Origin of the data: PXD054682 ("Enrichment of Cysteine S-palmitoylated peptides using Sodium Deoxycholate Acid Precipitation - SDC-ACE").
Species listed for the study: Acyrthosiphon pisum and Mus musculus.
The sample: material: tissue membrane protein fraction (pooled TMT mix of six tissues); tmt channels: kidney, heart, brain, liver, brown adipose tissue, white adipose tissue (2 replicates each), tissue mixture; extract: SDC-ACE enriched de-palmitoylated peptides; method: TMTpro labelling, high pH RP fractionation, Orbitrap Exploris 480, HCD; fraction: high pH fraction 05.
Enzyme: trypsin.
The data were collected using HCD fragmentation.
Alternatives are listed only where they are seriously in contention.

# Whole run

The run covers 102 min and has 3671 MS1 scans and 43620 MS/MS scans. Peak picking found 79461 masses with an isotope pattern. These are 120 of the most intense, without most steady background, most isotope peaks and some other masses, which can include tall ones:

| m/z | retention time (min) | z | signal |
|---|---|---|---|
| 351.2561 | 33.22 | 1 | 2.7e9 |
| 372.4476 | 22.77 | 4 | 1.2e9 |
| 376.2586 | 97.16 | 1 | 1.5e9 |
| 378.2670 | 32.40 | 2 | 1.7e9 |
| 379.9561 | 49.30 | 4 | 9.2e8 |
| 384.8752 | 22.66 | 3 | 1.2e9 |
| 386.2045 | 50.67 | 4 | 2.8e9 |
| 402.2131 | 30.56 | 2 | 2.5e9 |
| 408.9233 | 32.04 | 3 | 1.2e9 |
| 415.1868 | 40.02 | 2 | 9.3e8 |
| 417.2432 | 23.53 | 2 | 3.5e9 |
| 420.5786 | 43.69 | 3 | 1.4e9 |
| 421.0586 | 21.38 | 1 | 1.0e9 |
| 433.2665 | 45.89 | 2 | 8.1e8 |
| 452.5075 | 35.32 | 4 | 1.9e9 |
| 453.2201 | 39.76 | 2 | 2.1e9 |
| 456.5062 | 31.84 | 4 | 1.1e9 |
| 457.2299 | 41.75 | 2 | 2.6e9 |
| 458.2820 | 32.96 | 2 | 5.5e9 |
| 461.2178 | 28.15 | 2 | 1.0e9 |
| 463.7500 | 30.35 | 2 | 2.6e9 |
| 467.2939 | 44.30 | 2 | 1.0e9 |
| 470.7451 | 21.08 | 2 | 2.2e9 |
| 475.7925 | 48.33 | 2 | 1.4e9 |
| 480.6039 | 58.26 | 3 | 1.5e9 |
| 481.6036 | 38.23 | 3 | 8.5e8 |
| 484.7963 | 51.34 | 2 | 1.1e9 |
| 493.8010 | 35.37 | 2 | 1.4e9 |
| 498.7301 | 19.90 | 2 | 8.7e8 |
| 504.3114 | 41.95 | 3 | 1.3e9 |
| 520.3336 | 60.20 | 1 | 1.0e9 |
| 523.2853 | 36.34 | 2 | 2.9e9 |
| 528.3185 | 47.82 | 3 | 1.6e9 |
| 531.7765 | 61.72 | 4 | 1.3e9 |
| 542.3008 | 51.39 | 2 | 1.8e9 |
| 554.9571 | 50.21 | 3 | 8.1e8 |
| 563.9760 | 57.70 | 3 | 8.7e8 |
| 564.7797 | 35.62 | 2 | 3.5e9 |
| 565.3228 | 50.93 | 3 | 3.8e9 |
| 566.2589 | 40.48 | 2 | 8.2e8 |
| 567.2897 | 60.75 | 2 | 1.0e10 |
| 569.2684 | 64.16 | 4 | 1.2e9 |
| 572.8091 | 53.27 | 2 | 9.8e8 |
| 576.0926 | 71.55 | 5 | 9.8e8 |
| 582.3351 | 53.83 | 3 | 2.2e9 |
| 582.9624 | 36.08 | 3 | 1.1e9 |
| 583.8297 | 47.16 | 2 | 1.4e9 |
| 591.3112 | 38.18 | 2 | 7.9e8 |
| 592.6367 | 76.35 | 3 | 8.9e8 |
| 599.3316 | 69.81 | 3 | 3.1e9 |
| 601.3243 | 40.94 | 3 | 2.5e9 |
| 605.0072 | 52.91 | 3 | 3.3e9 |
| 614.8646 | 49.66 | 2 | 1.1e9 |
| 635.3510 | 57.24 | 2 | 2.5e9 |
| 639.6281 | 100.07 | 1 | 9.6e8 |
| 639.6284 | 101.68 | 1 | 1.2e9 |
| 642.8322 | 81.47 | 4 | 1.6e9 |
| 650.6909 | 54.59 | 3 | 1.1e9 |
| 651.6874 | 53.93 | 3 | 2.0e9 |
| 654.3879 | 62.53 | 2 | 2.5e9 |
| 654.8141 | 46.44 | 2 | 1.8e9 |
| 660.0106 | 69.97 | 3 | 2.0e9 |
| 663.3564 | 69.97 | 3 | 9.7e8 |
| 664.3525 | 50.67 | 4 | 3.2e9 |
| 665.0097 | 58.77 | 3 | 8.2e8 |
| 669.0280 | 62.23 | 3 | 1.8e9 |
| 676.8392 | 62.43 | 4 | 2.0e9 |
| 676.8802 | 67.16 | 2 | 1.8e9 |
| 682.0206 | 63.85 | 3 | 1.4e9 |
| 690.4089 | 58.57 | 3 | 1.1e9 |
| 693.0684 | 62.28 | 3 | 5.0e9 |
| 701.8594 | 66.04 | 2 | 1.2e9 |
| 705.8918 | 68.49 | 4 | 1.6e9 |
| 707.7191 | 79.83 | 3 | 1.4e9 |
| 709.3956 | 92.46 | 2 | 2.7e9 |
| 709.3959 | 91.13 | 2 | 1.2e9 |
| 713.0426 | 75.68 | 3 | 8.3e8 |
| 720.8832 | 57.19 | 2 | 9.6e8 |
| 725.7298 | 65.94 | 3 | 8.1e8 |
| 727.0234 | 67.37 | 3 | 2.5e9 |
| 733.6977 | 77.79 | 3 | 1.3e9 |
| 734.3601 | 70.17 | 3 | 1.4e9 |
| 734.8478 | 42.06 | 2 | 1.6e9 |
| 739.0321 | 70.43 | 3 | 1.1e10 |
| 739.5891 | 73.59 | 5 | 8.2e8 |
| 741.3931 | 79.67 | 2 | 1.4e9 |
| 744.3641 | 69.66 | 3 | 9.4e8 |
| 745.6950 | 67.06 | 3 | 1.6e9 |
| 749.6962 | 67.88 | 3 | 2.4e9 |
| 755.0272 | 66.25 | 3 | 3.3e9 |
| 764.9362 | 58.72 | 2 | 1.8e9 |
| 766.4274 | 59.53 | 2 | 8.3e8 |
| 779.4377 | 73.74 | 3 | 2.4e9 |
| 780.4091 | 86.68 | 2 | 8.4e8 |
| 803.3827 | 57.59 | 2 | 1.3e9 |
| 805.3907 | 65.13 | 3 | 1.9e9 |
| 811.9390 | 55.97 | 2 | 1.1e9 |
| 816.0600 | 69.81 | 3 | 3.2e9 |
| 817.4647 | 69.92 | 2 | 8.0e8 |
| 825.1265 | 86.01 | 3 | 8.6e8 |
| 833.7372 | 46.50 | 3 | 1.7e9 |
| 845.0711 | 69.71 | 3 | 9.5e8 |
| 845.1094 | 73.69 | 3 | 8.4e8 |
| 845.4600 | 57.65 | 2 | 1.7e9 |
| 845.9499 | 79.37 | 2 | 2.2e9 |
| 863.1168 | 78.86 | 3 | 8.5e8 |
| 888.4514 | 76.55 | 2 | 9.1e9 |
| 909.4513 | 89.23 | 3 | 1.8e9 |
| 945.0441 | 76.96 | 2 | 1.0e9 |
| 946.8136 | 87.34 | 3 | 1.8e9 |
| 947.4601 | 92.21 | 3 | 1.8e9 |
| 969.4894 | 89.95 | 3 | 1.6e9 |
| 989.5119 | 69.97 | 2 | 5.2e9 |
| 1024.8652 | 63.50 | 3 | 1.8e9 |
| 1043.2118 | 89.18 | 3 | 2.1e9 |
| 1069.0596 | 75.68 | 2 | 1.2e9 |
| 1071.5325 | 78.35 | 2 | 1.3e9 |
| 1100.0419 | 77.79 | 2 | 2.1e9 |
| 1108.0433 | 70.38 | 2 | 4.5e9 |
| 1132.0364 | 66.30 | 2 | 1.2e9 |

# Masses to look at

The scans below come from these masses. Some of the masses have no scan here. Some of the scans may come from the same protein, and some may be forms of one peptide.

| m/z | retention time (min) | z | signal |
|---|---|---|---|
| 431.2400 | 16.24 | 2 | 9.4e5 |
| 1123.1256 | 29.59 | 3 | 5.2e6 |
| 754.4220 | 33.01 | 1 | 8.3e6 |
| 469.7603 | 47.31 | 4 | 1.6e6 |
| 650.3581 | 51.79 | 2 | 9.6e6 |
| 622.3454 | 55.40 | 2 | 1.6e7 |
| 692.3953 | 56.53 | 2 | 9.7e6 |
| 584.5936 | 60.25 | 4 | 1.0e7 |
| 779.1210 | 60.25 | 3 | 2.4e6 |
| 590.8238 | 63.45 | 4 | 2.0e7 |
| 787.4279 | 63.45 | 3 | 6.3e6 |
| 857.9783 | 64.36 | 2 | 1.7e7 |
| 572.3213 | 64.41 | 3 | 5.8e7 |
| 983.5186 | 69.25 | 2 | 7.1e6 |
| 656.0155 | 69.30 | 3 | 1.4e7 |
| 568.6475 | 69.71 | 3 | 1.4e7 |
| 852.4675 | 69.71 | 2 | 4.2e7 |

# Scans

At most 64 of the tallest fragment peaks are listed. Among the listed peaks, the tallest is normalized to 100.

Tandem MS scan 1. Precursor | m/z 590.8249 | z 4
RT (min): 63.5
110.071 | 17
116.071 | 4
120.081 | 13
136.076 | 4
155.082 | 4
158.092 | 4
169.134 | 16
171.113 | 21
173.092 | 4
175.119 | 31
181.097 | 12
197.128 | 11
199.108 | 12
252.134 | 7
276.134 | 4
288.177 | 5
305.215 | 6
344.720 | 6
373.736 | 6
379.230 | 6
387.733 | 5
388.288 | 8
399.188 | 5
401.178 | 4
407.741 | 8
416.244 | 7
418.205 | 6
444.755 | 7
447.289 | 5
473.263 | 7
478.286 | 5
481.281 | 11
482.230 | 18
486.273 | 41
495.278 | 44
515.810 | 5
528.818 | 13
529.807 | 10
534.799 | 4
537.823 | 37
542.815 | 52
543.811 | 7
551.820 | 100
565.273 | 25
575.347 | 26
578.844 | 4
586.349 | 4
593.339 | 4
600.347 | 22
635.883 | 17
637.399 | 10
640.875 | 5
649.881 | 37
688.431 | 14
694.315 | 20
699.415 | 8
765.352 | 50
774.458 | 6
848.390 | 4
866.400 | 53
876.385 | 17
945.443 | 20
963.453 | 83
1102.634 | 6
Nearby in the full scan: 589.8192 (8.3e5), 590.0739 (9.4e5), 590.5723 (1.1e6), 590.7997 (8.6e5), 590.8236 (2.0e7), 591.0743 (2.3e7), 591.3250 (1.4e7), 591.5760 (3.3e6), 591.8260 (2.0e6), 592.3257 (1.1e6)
Labelled peaks: 551.820 -> b8++, 963.453 -> y8+, 866.400 -> y7+, 542.815 -> b8-H2O++, 765.352 -> y6+, 495.278 -> b7++, 486.273 -> b7-H2O++, 649.881 -> b10++, 175.119 -> y1+, 565.273 -> y4+, 600.347 -> b9++, 171.113 -> PT-CO internal, 694.315 -> y5+, 945.443 -> y8-H2O+, 482.230 -> y8++, 110.071 -> immonium H, 169.134 -> PV-CO internal, 120.081 -> immonium F, 199.108 -> PT internal, 181.097 -> PT-H2O internal, 197.128 -> PV internal, 637.399 -> b3+, 699.415 -> b11++, 444.755 -> b6++, 416.244 -> b5++, 774.458 -> b4+, 305.215 -> intact tag, 1102.634 -> b8+, 418.205 -> y3+, 399.188 -> PTAE internal, 640.875 -> b10-H2O++, 387.733 -> b4++, 848.390 -> y7-H2O+, 158.092 -> y1-NH3+, 173.092 -> TA internal, 401.178 -> y3-NH3+, 155.082 -> TA-H2O internal, 276.134 -> FQ internal
Proposed peptide: FGK[TMTpro]HGGTIPVVPTAEFQDR
Match probability: 0.99
Source protein: Glutamate dehydrogenase 1, mitochondrial (Glud1, P26443)

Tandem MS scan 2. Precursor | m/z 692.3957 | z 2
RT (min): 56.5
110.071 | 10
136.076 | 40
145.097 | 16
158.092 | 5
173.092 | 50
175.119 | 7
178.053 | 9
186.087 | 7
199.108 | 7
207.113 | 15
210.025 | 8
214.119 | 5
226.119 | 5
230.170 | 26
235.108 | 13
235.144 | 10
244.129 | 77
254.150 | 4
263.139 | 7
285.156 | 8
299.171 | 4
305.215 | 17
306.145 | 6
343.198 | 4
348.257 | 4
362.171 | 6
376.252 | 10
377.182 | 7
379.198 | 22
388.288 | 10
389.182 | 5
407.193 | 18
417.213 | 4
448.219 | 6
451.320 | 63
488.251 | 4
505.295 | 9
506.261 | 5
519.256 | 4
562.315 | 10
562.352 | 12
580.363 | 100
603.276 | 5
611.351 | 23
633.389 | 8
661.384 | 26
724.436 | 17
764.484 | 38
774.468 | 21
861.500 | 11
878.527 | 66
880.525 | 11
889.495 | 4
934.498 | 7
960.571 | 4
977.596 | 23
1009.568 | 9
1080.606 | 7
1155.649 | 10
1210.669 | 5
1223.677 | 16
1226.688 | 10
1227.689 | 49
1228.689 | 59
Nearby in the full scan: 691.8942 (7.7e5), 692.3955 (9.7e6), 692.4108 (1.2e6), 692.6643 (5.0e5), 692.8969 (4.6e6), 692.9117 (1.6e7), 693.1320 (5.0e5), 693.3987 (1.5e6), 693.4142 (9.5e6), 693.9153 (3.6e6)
Labelled peaks: 580.363 -> y2+, 244.129 -> b3+, 878.527 -> y5+, 451.320 -> y1+, 173.092 -> b2+, 136.076 -> immonium Y, 764.484 -> y4+, 977.596 -> y6+, 379.198 -> a4+, 407.193 -> b4+, 305.215 -> intact tag, 145.097 -> a2+, 207.113 -> AY-CO internal, 235.108 -> AY internal, 562.352 -> y2-H2O+, 861.500 -> y5-NH3+, 562.315 -> y7-NH3++, 235.144 -> YV-CO internal, 285.156 -> VNA internal, 377.182 -> YVN internal, 263.139 -> YV internal, 186.087 -> NA internal, 448.219 -> AYVN internal, 306.145 -> AAY internal, 506.261 -> b5+, 214.119 -> VN internal, 603.276 -> b6-NH3+, 158.092 -> NA-CO internal, 226.119 -> b3-H2O+, 389.182 -> b4-H2O+, 299.171 -> NAI internal, 488.251 -> b5-H2O+, 960.571 -> y6-NH3+
Proposed peptide: TAAYVNAIEK[TMTpro]
Match probability: 0.99
Source protein: Glutamate dehydrogenase 1, mitochondrial (Glud1, P26443)

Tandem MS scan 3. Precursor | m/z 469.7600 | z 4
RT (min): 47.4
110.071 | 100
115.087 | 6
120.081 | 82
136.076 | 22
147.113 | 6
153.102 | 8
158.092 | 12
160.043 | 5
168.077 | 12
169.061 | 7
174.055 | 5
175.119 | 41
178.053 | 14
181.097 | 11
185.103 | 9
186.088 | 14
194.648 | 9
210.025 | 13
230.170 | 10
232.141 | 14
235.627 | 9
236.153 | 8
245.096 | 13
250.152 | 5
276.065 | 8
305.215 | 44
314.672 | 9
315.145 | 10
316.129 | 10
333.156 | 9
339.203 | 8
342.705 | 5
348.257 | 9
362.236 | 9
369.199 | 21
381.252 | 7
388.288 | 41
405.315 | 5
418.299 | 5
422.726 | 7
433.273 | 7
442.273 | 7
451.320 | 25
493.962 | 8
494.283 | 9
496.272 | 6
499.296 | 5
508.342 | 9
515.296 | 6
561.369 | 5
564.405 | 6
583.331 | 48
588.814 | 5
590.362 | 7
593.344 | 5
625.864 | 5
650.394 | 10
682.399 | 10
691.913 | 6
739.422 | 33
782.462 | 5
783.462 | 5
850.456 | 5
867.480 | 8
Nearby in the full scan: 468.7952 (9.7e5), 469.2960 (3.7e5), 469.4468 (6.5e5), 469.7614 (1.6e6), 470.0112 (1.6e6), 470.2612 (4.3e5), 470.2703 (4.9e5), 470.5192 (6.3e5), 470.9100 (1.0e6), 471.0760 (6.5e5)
Labelled peaks: 110.071 -> immonium H, 120.081 -> immonium F, 583.331 -> y5+, 305.215 -> intact tag, 175.119 -> y1+, 739.422 -> y7+, 369.199 -> y3+, 232.141 -> y2+, 186.088 -> b2+, 245.096 -> PM[Oxidation] internal, 158.092 -> a2+, 168.077 -> b2-H2O+, 650.394 -> y9++, 315.145 -> b3-H2O+, 682.399 -> y6+, 316.129 -> b3-NH3+, 235.627 -> y4++, 333.156 -> b3+, 185.103 -> y3++, 867.480 -> y8+, 169.061 -> b2-NH3+, 496.272 -> b6-H2O++, 515.296 -> y11+++, 850.456 -> y8-NH3+, 588.814 -> b8-H2O++, 561.369 -> K[TMTpro]Q internal
Proposed peptide: QGFPM[Oxidation]K[TMTpro]QGVLTHGR
Match probability: 0.90
Other candidates: QGFP[Oxidation]MK[TMTpro]QGVLTHGR, probability 0.10
Source protein: Small ribosomal subunit protein eS6 (Rps6, P62754)

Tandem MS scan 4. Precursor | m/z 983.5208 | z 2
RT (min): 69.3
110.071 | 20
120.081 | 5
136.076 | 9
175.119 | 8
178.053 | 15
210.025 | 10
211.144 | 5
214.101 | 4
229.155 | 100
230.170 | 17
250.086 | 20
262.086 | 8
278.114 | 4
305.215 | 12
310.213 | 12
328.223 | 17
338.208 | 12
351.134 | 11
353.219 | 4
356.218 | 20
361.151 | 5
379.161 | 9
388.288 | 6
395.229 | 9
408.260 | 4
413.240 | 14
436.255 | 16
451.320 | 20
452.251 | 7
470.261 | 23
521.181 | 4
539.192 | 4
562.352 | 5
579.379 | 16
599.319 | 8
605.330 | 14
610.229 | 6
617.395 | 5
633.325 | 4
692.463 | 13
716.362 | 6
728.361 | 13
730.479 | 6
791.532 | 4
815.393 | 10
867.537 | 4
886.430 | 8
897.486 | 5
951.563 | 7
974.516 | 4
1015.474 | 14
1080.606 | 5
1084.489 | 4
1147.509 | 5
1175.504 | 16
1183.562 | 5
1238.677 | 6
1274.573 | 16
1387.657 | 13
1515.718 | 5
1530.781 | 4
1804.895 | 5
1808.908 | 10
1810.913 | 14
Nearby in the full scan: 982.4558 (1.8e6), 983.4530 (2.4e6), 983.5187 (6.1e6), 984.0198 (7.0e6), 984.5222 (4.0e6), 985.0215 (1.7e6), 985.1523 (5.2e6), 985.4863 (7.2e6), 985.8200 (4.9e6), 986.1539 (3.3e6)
Labelled peaks: 451.320 -> y1+, 579.379 -> y2+, 1175.504 -> b7+, 436.255 -> b1+, 1274.573 -> b8+, 1015.474 -> b6+, 692.463 -> y3+, 1387.657 -> b9+, 728.361 -> b3+, 305.215 -> intact tag, 815.393 -> b4+, 136.076 -> immonium Y, 886.430 -> b5+, 599.319 -> b2+, 951.563 -> y5+, 1238.677 -> y8+, 1515.718 -> b10+, 1080.606 -> y6+, 1147.509 -> a7+, 562.352 -> y2-NH3+, 408.260 -> a1+, 1530.781 -> y10+, 791.532 -> y4+, 974.516 -> precursor-H2O++
Proposed peptide: [TMTpro]-MYESAEC[Carbamidomethyl]VIQK[TMTpro]
Match probability: 0.99
Source protein: GTPase IMAP family member 4 (Gimap4, Q99JY3)
Another precursor seems to contribute: [TMTpro]-LAQIHIQQQDQC[Carbamidomethyl]VAITEESK[TMTpro], 3+, precursor 983.20. Ions: 617.395 -> b3+, 730.479 -> b4+, 867.537 -> b5+, 897.486 -> y5+

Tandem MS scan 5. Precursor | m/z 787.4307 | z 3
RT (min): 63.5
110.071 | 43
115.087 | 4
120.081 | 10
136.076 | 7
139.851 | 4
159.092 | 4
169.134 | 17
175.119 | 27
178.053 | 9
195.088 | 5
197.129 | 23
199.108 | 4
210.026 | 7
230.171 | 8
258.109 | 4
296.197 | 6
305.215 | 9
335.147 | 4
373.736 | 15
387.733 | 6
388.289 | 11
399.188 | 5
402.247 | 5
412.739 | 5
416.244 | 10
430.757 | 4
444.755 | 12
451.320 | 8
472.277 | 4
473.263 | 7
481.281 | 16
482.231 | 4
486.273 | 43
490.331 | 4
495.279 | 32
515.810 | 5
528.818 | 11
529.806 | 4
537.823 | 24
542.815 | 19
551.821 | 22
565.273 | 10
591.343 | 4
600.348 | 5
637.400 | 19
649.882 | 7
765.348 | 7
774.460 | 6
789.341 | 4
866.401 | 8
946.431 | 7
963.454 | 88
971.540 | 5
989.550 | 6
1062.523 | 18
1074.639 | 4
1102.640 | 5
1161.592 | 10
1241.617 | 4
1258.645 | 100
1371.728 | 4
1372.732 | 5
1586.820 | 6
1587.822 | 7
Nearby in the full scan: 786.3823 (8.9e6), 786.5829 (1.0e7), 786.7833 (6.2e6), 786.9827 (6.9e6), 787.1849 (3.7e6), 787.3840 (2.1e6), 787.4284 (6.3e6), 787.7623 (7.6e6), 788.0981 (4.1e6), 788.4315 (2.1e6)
Same neutral mass as scan 1, at another charge and at about the same time. Recurring here: scan 1's b9++, b10++, y1+, y4+, y6+, y7+, y8+ and y8++.
Labelled peaks: 1258.645 -> y11+, 963.454 -> y8+, 486.273 -> b7-H2O++, 110.071 -> immonium H, 495.279 -> b7++, 175.119 -> y1+, 197.129 -> PV internal, 551.821 -> b8++, 542.815 -> b8-H2O++, 637.400 -> b3+, 1062.523 -> y9+, 169.134 -> PV-CO internal, 444.755 -> b6++, 1161.592 -> y10+, 565.273 -> y4+, 120.081 -> immonium F, 416.244 -> b5++, 305.215 -> intact tag, 866.401 -> y7+, 649.882 -> b10++, 765.348 -> y6+, 1587.822 -> y15+ 13C, 946.431 -> y8-NH3+, 296.197 -> PVV internal, 989.550 -> b7+, 1586.820 -> y15+, 774.460 -> b4+, 387.733 -> b4++, 1102.640 -> b8+, 600.348 -> b9++, 195.088 -> HG internal, 971.540 -> b7-H2O+, 1372.732 -> y12+ 13C, 399.188 -> PTAE internal, 1074.639 -> a8+, 482.231 -> y8++, 1371.728 -> y12+, 490.331 -> GK[TMTpro] internal, 1241.617 -> y11-NH3+, 199.108 -> PT internal, 591.343 -> b9-H2O++
Proposed peptide: FGK[TMTpro]HGGTIPVVPTAEFQDR
Match probability: 0.99
Source protein: Glutamate dehydrogenase 1, mitochondrial (Glud1, P26443)

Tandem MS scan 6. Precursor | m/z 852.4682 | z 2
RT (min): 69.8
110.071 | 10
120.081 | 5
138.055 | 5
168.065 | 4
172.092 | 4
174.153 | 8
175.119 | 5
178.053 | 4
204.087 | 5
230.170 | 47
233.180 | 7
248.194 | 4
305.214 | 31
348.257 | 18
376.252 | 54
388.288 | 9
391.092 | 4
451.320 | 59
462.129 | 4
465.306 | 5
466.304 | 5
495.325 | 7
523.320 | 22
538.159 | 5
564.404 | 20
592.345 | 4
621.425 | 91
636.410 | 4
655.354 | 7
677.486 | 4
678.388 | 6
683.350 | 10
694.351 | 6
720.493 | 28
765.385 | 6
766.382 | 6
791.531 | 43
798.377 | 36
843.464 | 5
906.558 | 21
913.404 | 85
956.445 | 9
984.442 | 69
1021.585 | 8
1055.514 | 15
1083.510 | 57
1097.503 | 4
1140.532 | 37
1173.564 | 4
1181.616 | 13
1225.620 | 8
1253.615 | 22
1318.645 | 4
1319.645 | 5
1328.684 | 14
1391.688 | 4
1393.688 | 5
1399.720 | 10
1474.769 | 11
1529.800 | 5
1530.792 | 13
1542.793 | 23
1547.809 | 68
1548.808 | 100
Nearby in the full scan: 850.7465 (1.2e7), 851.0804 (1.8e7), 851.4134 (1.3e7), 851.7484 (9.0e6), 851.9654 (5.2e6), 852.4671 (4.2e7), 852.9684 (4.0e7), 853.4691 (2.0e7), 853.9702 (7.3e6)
Labelled peaks: 621.425 -> y3+, 913.404 -> b5+, 984.442 -> b6+, 451.320 -> y1+, 1083.510 -> b7+, 376.252 -> b1+, 791.531 -> y5+, 1140.532 -> b8+, 798.377 -> b4+, 305.214 -> intact tag, 720.493 -> y4+, 523.320 -> b2+, 1253.615 -> b9+, 906.558 -> y6+, 564.404 -> y2+, 348.257 -> a1+, 1055.514 -> a7+, 1328.684 -> y9+, 1181.616 -> y8+, 683.350 -> b3+, 956.445 -> a6+, 1021.585 -> y7+, 1225.620 -> a9+, 655.354 -> a3+, 495.325 -> a2+, 538.159 -> FC[Carbamidomethyl]DD internal, 843.464 -> precursor-H2O++, 120.081 -> immonium F, 462.129 -> C[Carbamidomethyl]DDA internal, 391.092 -> C[Carbamidomethyl]DD internal
Proposed peptide: [TMTpro]-AFC[Carbamidomethyl]DDAVGLK[TMTpro]
Match probability: 0.99
Source protein: Rap1 GTPase-activating protein 2 (Rap1gap2, Q5SVL6)

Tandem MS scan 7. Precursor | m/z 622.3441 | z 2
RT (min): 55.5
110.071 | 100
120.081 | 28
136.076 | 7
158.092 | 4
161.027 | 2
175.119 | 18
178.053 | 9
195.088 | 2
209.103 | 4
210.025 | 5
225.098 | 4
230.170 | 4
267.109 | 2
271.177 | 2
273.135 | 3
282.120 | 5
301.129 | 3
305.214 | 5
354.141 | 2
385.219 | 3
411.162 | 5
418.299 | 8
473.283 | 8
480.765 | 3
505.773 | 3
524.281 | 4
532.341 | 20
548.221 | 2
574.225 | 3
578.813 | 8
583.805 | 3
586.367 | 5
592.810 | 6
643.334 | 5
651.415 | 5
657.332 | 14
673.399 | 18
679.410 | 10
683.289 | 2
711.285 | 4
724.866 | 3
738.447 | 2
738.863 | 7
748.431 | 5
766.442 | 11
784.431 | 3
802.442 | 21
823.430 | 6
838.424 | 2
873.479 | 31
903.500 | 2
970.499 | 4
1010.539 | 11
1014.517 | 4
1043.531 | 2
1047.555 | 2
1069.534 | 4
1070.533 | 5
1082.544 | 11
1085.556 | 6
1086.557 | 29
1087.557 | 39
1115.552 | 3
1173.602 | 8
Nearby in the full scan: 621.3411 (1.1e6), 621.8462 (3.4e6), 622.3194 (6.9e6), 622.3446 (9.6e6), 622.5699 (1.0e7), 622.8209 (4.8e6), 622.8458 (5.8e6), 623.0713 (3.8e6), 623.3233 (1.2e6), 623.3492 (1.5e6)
Labelled peaks: 120.081 -> immonium F, 175.119 -> y1+, 823.430 -> b5+, 305.214 -> intact tag, 158.092 -> y1-NH3+, 970.499 -> b6+, 838.424 -> y7+
Proposed peptide: [TMTpro]-TVTGC[Carbamidomethyl]FVR
Match probability: 0.90
Source protein: RNA polymerase-associated protein RTF1 homolog (Rtf1, A2AQ19)
Another precursor seems to contribute: [TMTpro]-LNFSHGSHEYHAESIANIR, 4+, precursor 622.32. Ions: 473.283 -> y4+, 532.341 -> b2+, 586.367 -> y5+, 673.399 -> y6+, 679.410 -> b3+, 766.442 -> b4+, 802.442 -> y7+, 873.479 -> y8+, 903.500 -> b5+, 1010.539 -> y9+, 1047.555 -> b7+, 1173.602 -> y10+

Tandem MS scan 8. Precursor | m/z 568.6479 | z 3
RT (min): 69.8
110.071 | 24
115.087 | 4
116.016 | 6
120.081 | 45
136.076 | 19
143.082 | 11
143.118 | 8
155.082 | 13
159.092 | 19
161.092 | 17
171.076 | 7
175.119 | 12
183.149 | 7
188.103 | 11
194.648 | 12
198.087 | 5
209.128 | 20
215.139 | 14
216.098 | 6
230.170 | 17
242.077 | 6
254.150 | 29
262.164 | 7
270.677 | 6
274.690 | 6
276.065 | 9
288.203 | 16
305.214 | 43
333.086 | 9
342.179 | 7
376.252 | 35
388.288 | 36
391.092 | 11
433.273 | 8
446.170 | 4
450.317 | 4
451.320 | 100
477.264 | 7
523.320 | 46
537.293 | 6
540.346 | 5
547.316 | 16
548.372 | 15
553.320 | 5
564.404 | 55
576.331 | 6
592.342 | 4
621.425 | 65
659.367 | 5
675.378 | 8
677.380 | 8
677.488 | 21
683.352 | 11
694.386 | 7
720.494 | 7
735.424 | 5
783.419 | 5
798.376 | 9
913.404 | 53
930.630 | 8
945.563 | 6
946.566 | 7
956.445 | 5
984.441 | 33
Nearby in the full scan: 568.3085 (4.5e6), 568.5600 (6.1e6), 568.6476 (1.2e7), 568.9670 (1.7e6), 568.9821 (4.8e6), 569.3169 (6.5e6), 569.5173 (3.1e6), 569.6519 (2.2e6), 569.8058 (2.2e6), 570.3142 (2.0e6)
Same neutral mass as scan 6, in a different charge state and at about the same time. The peaks in common include scan 6's b3+, b4+, b5+, b6+, y1+, y2+, y3+ and y4+.
Labelled peaks: 451.320 -> y1+, 621.425 -> y3+, 564.404 -> y2+, 913.404 -> b5+, 523.320 -> b2+, 120.081 -> immonium F, 305.214 -> intact tag, 376.252 -> b1+, 984.441 -> b6+, 391.092 -> C[Carbamidomethyl]DD internal, 683.352 -> b3+, 798.376 -> b4+, 276.065 -> C[Carbamidomethyl]D internal, 720.494 -> y4+, 956.445 -> a6+
Proposed peptide: [TMTpro]-AFC[Carbamidomethyl]DDAVGLK[TMTpro]
Match probability: 0.99
Source protein: Rap1 GTPase-activating protein 2 (Rap1gap2, Q5SVL6)

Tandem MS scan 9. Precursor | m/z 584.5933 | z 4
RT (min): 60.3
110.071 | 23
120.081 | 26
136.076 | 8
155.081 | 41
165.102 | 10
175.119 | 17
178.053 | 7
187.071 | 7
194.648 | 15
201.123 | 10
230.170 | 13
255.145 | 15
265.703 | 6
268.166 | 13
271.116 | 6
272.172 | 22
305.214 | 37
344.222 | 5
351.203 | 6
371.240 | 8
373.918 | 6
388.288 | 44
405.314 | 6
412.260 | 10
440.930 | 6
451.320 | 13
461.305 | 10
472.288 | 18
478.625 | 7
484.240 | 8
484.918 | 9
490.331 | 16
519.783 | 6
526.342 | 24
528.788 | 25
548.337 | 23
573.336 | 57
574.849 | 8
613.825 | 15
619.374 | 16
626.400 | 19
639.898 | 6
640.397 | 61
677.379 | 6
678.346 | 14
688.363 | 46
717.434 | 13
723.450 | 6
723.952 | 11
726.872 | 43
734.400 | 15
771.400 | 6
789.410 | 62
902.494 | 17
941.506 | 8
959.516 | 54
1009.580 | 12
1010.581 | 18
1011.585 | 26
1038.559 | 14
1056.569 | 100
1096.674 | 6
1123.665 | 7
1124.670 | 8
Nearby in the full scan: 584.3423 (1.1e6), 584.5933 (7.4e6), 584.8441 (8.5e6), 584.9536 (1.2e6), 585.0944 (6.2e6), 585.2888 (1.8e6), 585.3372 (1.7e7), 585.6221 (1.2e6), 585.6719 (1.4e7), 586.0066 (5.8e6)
Labelled peaks: 1056.569 -> y10+, 789.410 -> y7+, 640.397 -> b6++, 573.336 -> y5+, 959.516 -> y9+, 688.363 -> y6+, 155.081 -> PG internal, 305.214 -> intact tag, 528.788 -> y10++, 526.342 -> b4++, 548.337 -> K[TMTpro]D internal, 272.172 -> y2+, 472.288 -> y4+, 175.119 -> y1+, 902.494 -> y8+, 619.374 -> b3+, 490.331 -> b2+, 734.400 -> GEK[TMTpro]D internal, 255.145 -> y2-NH3+, 1038.559 -> y10-H2O+, 268.166 -> IPG internal, 717.434 -> b8++, 201.123 -> TV internal, 941.506 -> y9-H2O+, 484.240 -> PGLTD internal, 574.849 -> b5-H2O++, 371.240 -> y3+, 187.071 -> GE internal, 478.625 -> b8+++, 771.400 -> y7-H2O+, 405.314 -> a1+, 519.783 -> y10-H2O++, 677.379 -> EK[TMTpro]D internal
Proposed peptide: K[TMTpro]GEK[TMTpro]DIPGLTDTTVPR
Match probability: 0.85
Other candidates: [TMTpro]-KGEK[TMTpro]DIPGLTDTTVPR, probability 0.10
Source protein: Small ribosomal subunit protein eS6 (Rps6, P62754)

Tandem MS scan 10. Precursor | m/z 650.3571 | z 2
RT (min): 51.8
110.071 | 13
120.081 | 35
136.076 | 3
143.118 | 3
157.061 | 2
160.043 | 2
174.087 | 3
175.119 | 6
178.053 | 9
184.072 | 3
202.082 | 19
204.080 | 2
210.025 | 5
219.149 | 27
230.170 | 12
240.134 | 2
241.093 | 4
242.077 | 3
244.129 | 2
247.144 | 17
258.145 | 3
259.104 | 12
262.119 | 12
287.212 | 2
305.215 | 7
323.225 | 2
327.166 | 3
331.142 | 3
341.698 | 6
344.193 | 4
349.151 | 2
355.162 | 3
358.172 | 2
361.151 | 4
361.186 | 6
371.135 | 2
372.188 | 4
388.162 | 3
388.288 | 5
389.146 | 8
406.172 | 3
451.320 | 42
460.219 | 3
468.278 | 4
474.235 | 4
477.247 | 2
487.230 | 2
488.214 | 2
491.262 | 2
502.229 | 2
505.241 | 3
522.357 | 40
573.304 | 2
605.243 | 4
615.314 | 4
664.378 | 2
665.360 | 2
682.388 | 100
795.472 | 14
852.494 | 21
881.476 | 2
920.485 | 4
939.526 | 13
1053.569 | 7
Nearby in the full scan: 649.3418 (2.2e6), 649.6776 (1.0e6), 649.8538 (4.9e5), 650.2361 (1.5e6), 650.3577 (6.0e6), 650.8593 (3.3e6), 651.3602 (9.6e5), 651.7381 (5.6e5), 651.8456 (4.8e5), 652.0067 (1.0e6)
Labelled peaks: 682.388 -> y3+, 451.320 -> y1+, 522.357 -> y2+, 120.081 -> immonium F, 219.149 -> a2+, 852.494 -> y5+, 202.082 -> NS internal, 247.144 -> b2+, 795.472 -> y4+, 939.526 -> y6+, 259.104 -> NSG internal, 262.119 -> FN internal, 1053.569 -> y7+, 305.215 -> intact tag, 361.186 -> b3+, 372.188 -> NSGI internal, 241.093 -> NSG-H2O internal, 184.072 -> NS-H2O internal, 174.087 -> NS-CO internal, 331.142 -> GIC[Carbamidomethyl] internal, 505.241 -> b5+, 406.172 -> FNSG internal, 258.145 -> SGI internal, 664.378 -> y3-H2O+, 349.151 -> FNS internal, 240.134 -> SGI-H2O internal, 488.214 -> b5-NH3+, 665.360 -> y3-NH3+, 477.247 -> a5+, 487.230 -> b5-H2O+
Proposed peptide: VFNSGIC[Carbamidomethyl]AK[TMTpro]
Match probability: 0.99
Source protein: GTPase IMAP family member 4 (Gimap4, Q99JY3)

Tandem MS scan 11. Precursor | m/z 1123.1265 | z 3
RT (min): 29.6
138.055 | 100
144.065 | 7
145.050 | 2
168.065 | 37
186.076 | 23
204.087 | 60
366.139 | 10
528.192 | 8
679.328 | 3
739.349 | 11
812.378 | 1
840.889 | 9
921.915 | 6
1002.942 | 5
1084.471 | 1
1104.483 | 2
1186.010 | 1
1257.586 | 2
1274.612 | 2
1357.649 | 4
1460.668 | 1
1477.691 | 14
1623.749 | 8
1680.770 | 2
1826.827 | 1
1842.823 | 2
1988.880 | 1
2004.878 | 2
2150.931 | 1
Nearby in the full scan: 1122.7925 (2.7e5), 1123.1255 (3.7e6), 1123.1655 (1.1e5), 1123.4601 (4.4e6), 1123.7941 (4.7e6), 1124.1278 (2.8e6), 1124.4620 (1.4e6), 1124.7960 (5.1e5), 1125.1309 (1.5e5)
Labelled peaks: no ion series assigned
Proposed peptide: none found

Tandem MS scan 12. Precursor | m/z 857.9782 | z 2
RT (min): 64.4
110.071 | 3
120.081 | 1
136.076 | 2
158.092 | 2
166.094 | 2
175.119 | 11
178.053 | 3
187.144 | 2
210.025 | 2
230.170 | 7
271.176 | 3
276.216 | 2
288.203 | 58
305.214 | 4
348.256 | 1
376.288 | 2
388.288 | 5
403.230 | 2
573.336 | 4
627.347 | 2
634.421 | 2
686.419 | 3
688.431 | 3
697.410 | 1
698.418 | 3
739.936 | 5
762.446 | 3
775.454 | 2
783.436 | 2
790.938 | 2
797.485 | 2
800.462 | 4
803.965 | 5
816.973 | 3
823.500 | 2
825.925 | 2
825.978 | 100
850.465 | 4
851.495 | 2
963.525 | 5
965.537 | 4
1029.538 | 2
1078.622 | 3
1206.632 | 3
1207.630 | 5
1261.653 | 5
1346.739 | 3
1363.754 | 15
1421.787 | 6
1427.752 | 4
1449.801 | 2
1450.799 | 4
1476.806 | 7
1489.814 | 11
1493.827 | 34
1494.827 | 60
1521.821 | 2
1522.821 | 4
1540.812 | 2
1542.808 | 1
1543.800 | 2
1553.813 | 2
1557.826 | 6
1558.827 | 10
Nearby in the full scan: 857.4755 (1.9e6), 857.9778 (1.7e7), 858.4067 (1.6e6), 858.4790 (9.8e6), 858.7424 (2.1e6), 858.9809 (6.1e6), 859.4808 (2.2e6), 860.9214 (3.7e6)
Labelled peaks: 825.978 -> precursor-CH4SO++, 288.203 -> y2+, 1363.754 -> b10-CH4SO+, 175.119 -> y1+, 963.525 -> y8+, 1522.821 -> b11-H2O+, 305.214 -> intact tag, 965.537 -> b6-CH4SO+, 1427.752 -> b10+, 573.336 -> y5+, 800.462 -> y7+, 688.431 -> b4-CH4SO+, 698.418 -> y9++, 1078.622 -> b7-CH4SO+, 271.176 -> y2-NH3+, 686.419 -> y6+, 851.495 -> b5-CH4SO+, 783.436 -> y7-NH3+, 158.092 -> y1-NH3+, 1029.538 -> b6+, 136.076 -> immonium Y, 403.230 -> y3+, 823.500 -> K[TMTpro]YNL internal
Proposed peptide: TAM[Oxidation]K[TMTpro]YNLGLDLR
Match probability: 0.99
Source protein: Glutamate dehydrogenase 1, mitochondrial (Glud1, P26443)

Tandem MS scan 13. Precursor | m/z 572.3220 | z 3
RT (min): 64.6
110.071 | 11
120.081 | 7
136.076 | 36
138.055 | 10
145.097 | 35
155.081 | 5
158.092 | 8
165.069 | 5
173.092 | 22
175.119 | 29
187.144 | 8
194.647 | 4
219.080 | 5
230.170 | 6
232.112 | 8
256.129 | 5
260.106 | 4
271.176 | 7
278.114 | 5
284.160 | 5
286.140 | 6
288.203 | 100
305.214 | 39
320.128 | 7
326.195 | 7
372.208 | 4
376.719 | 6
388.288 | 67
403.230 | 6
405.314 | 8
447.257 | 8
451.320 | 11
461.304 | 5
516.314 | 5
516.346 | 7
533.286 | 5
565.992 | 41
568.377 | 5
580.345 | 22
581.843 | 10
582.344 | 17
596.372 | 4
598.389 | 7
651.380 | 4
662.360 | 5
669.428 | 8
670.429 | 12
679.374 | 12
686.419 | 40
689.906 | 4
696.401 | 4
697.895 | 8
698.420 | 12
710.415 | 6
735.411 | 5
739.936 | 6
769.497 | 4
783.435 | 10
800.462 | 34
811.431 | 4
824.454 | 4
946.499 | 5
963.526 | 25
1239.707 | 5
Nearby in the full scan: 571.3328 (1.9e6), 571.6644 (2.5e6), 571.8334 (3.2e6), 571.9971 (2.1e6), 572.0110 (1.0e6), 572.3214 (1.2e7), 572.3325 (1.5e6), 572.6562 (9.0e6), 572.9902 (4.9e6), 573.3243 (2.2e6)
The same neutral mass as scan 12, at another charge and at about the same time. Shared peaks include that scan's y1+, y2+, y3+, y6+, y7+, y8+ and y9++.
Labelled peaks: 288.203 -> y2+, 686.419 -> y6+, 305.214 -> intact tag, 136.076 -> immonium Y, 145.097 -> a2+, 800.462 -> y7+, 175.119 -> y1+, 963.526 -> y8+, 173.092 -> b2+, 580.345 -> M[Oxidation]K[TMTpro] internal, 698.420 -> y9++, 783.435 -> y7-NH3+, 158.092 -> y1-NH3+, 271.176 -> y2-NH3+, 320.128 -> b3+, 376.719 -> b4++, 403.230 -> y3+, 710.415 -> K[TMTpro]YN internal, 286.140 -> GLD internal, 155.081 -> b2-H2O+, 946.499 -> y8-NH3+, 516.314 -> y4+, 568.377 -> K[TMTpro]Y-CO internal, 219.080 -> AM[Oxidation] internal, 256.129 -> b3-CH4SO+, 278.114 -> YN internal, 651.380 -> AM[Oxidation]K[TMTpro] internal, 596.372 -> K[TMTpro]Y internal, 689.906 -> y9-NH3++
Proposed peptide: TAM[Oxidation]K[TMTpro]YNLGLDLR
Match probability: 0.99
Source protein: Glutamate dehydrogenase 1, mitochondrial (Glud1, P26443)

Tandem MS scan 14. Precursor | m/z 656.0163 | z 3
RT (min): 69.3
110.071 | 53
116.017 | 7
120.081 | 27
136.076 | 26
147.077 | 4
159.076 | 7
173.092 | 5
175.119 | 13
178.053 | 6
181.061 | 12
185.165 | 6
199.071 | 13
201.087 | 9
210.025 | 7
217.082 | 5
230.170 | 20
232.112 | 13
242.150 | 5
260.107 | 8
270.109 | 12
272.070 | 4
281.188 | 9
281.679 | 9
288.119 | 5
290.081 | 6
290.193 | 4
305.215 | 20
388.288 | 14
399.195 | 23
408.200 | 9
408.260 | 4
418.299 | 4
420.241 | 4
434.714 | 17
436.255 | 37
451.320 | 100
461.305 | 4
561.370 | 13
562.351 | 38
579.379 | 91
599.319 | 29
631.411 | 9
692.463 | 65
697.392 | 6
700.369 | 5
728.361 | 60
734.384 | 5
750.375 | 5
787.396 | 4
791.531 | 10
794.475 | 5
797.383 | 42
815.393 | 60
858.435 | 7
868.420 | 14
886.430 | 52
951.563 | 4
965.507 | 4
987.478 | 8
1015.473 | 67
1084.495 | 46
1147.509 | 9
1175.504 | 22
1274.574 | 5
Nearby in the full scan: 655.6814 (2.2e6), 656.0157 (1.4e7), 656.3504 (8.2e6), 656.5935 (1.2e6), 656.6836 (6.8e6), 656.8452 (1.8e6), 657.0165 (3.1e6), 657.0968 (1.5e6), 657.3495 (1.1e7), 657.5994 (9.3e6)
The same neutral mass as scan 4, in a different charge state and at about the same time. The peaks in common include scan 4's b6+, b7+, b8+, y1+, y2+, y3+, y4+ and y5+.
Labelled peaks: 451.320 -> y1+, 579.379 -> y2+, 1015.473 -> b6+, 692.463 -> y3+, 728.361 -> b3+, 815.393 -> b4+, 886.430 -> b5+, 797.383 -> b4-H2O+, 562.351 -> y2-NH3+, 436.255 -> b1+, 599.319 -> b2+, 136.076 -> immonium Y, 1175.504 -> b7+, 305.215 -> intact tag, 868.420 -> b5-H2O+, 232.112 -> C[Carbamidomethyl]V-CO internal, 199.071 -> ES-H2O internal, 561.370 -> y2-H2O+, 270.109 -> ESA-H2O internal, 791.531 -> y4+, 201.087 -> AE internal, 281.679 -> y2-NH3++, 1147.509 -> a7+, 260.107 -> C[Carbamidomethyl]V internal, 987.478 -> a6+, 858.435 -> a5+, 159.076 -> SA internal, 290.081 -> EC[Carbamidomethyl] internal, 173.092 -> AE-CO internal, 1274.574 -> b8+, 242.150 -> IQ internal, 700.369 -> a3+, 288.119 -> ESA internal, 217.082 -> ES internal, 408.260 -> a1+, 290.193 -> y2++, 272.070 -> EC[Carbamidomethyl]-H2O internal, 787.396 -> a4+, 951.563 -> y5+
Proposed peptide: [TMTpro]-MYESAEC[Carbamidomethyl]VIQK[TMTpro]
Match probability: 0.99
Source protein: GTPase IMAP family member 4 (Gimap4, Q99JY3)

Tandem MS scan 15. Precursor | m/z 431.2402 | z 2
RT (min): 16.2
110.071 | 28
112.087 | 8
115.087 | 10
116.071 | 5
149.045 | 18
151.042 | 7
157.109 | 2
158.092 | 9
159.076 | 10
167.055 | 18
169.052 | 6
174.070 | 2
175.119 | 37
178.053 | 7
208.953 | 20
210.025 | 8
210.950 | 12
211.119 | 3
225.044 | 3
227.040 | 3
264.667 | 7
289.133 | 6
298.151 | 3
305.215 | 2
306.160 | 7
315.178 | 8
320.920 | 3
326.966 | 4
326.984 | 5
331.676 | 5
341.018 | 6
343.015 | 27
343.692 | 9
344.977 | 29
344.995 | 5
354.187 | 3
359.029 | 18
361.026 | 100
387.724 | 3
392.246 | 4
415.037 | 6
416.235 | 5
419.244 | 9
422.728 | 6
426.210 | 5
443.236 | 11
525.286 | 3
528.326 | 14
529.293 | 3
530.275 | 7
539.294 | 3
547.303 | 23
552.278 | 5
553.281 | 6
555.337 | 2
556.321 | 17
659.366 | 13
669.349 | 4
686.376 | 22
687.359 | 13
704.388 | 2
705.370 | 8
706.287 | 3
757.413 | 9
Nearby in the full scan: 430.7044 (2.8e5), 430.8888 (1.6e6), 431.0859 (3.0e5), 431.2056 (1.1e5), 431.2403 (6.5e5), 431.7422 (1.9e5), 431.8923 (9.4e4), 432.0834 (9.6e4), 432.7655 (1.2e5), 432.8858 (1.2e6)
Labelled peaks: 175.119 -> y1+, 547.303 -> y4+, 686.376 -> y5-NH3+, 556.321 -> b5+, 528.326 -> a5+, 687.359 -> b6+, 659.366 -> a6+, 443.236 -> b4+, 159.076 -> b2+, 757.413 -> y6-NH3+, 419.244 -> y3+, 158.092 -> y1-NH3+, 343.692 -> y5-NH3++, 112.087 -> immonium R-NH3, 315.178 -> b3+, 306.160 -> y2+, 530.275 -> y4-NH3+, 289.133 -> y2-NH3+, 422.728 -> precursor-NH3++, 426.210 -> b4-NH3+, 669.349 -> b6-H2O+, 529.293 -> y4-H2O+, 539.294 -> b5-NH3+, 298.151 -> b3-NH3+, 387.724 -> y6++, 157.109 -> y1-H2O+
Proposed peptide: SARQIMR
Match probability: 0.99
Source protein: Glutamate dehydrogenase 1, mitochondrial (Glud1, P26443)

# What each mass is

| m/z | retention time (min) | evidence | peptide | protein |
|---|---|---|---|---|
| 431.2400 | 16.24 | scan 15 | SARQIMR | Glud1 |
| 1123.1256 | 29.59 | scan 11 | unknown | - |
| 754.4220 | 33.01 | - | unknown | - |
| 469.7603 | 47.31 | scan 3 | QGFPM[Oxidation]K[TMTpro]QGVLTHGR (site uncertain) | Rps6 |
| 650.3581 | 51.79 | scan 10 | VFNSGIC[Carbamidomethyl]AK[TMTpro] | Gimap4 |
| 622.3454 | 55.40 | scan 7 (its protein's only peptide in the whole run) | [TMTpro]-TVTGC[Carbamidomethyl]FVR | Rtf1 (rests on one peptide) |
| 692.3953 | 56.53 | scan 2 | TAAYVNAIEK[TMTpro] | Glud1 |
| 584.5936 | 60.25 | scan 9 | K[TMTpro]GEK[TMTpro]DIPGLTDTTVPR (site uncertain) | Rps6 |
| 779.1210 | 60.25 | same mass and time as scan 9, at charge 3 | K[TMTpro]GEK[TMTpro]DIPGLTDTTVPR (site uncertain) | Rps6 |
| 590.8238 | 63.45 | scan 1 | FGK[TMTpro]HGGTIPVVPTAEFQDR | Glud1 |
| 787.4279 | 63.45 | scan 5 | FGK[TMTpro]HGGTIPVVPTAEFQDR | Glud1 |
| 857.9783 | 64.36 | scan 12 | TAM[Oxidation]K[TMTpro]YNLGLDLR | Glud1 |
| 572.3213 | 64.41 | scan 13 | TAM[Oxidation]K[TMTpro]YNLGLDLR | Glud1 |
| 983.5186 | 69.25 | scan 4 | [TMTpro]-MYESAEC[Carbamidomethyl]VIQK[TMTpro] | Gimap4 |
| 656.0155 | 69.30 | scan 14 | [TMTpro]-MYESAEC[Carbamidomethyl]VIQK[TMTpro] | Gimap4 |
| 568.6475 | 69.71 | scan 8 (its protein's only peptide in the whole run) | [TMTpro]-AFC[Carbamidomethyl]DDAVGLK[TMTpro] | Rap1gap2 (rests on one peptide) |
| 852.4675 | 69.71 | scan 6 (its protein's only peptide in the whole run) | [TMTpro]-AFC[Carbamidomethyl]DDAVGLK[TMTpro] | Rap1gap2 (rests on one peptide) |

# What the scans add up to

- Scans 1, 2, 5, 12, 13 and 15: 4 peptides of Glutamate dehydrogenase 1, mitochondrial (Glud1, P26443). These scans cover residues 478-496 and 517-545 of its 558 residues.
- Scans 3 and 9: 2 peptides of Small ribosomal subunit protein eS6 (Rps6, P62754). These scans cover residues 59-72 and 116-131 of its 249 residues.
- Scans 4, 10 and 14: 2 peptides of GTPase IMAP family member 4 (Gimap4, Q99JY3). These scans cover residues 55-63 and 225-235 of its 328 residues.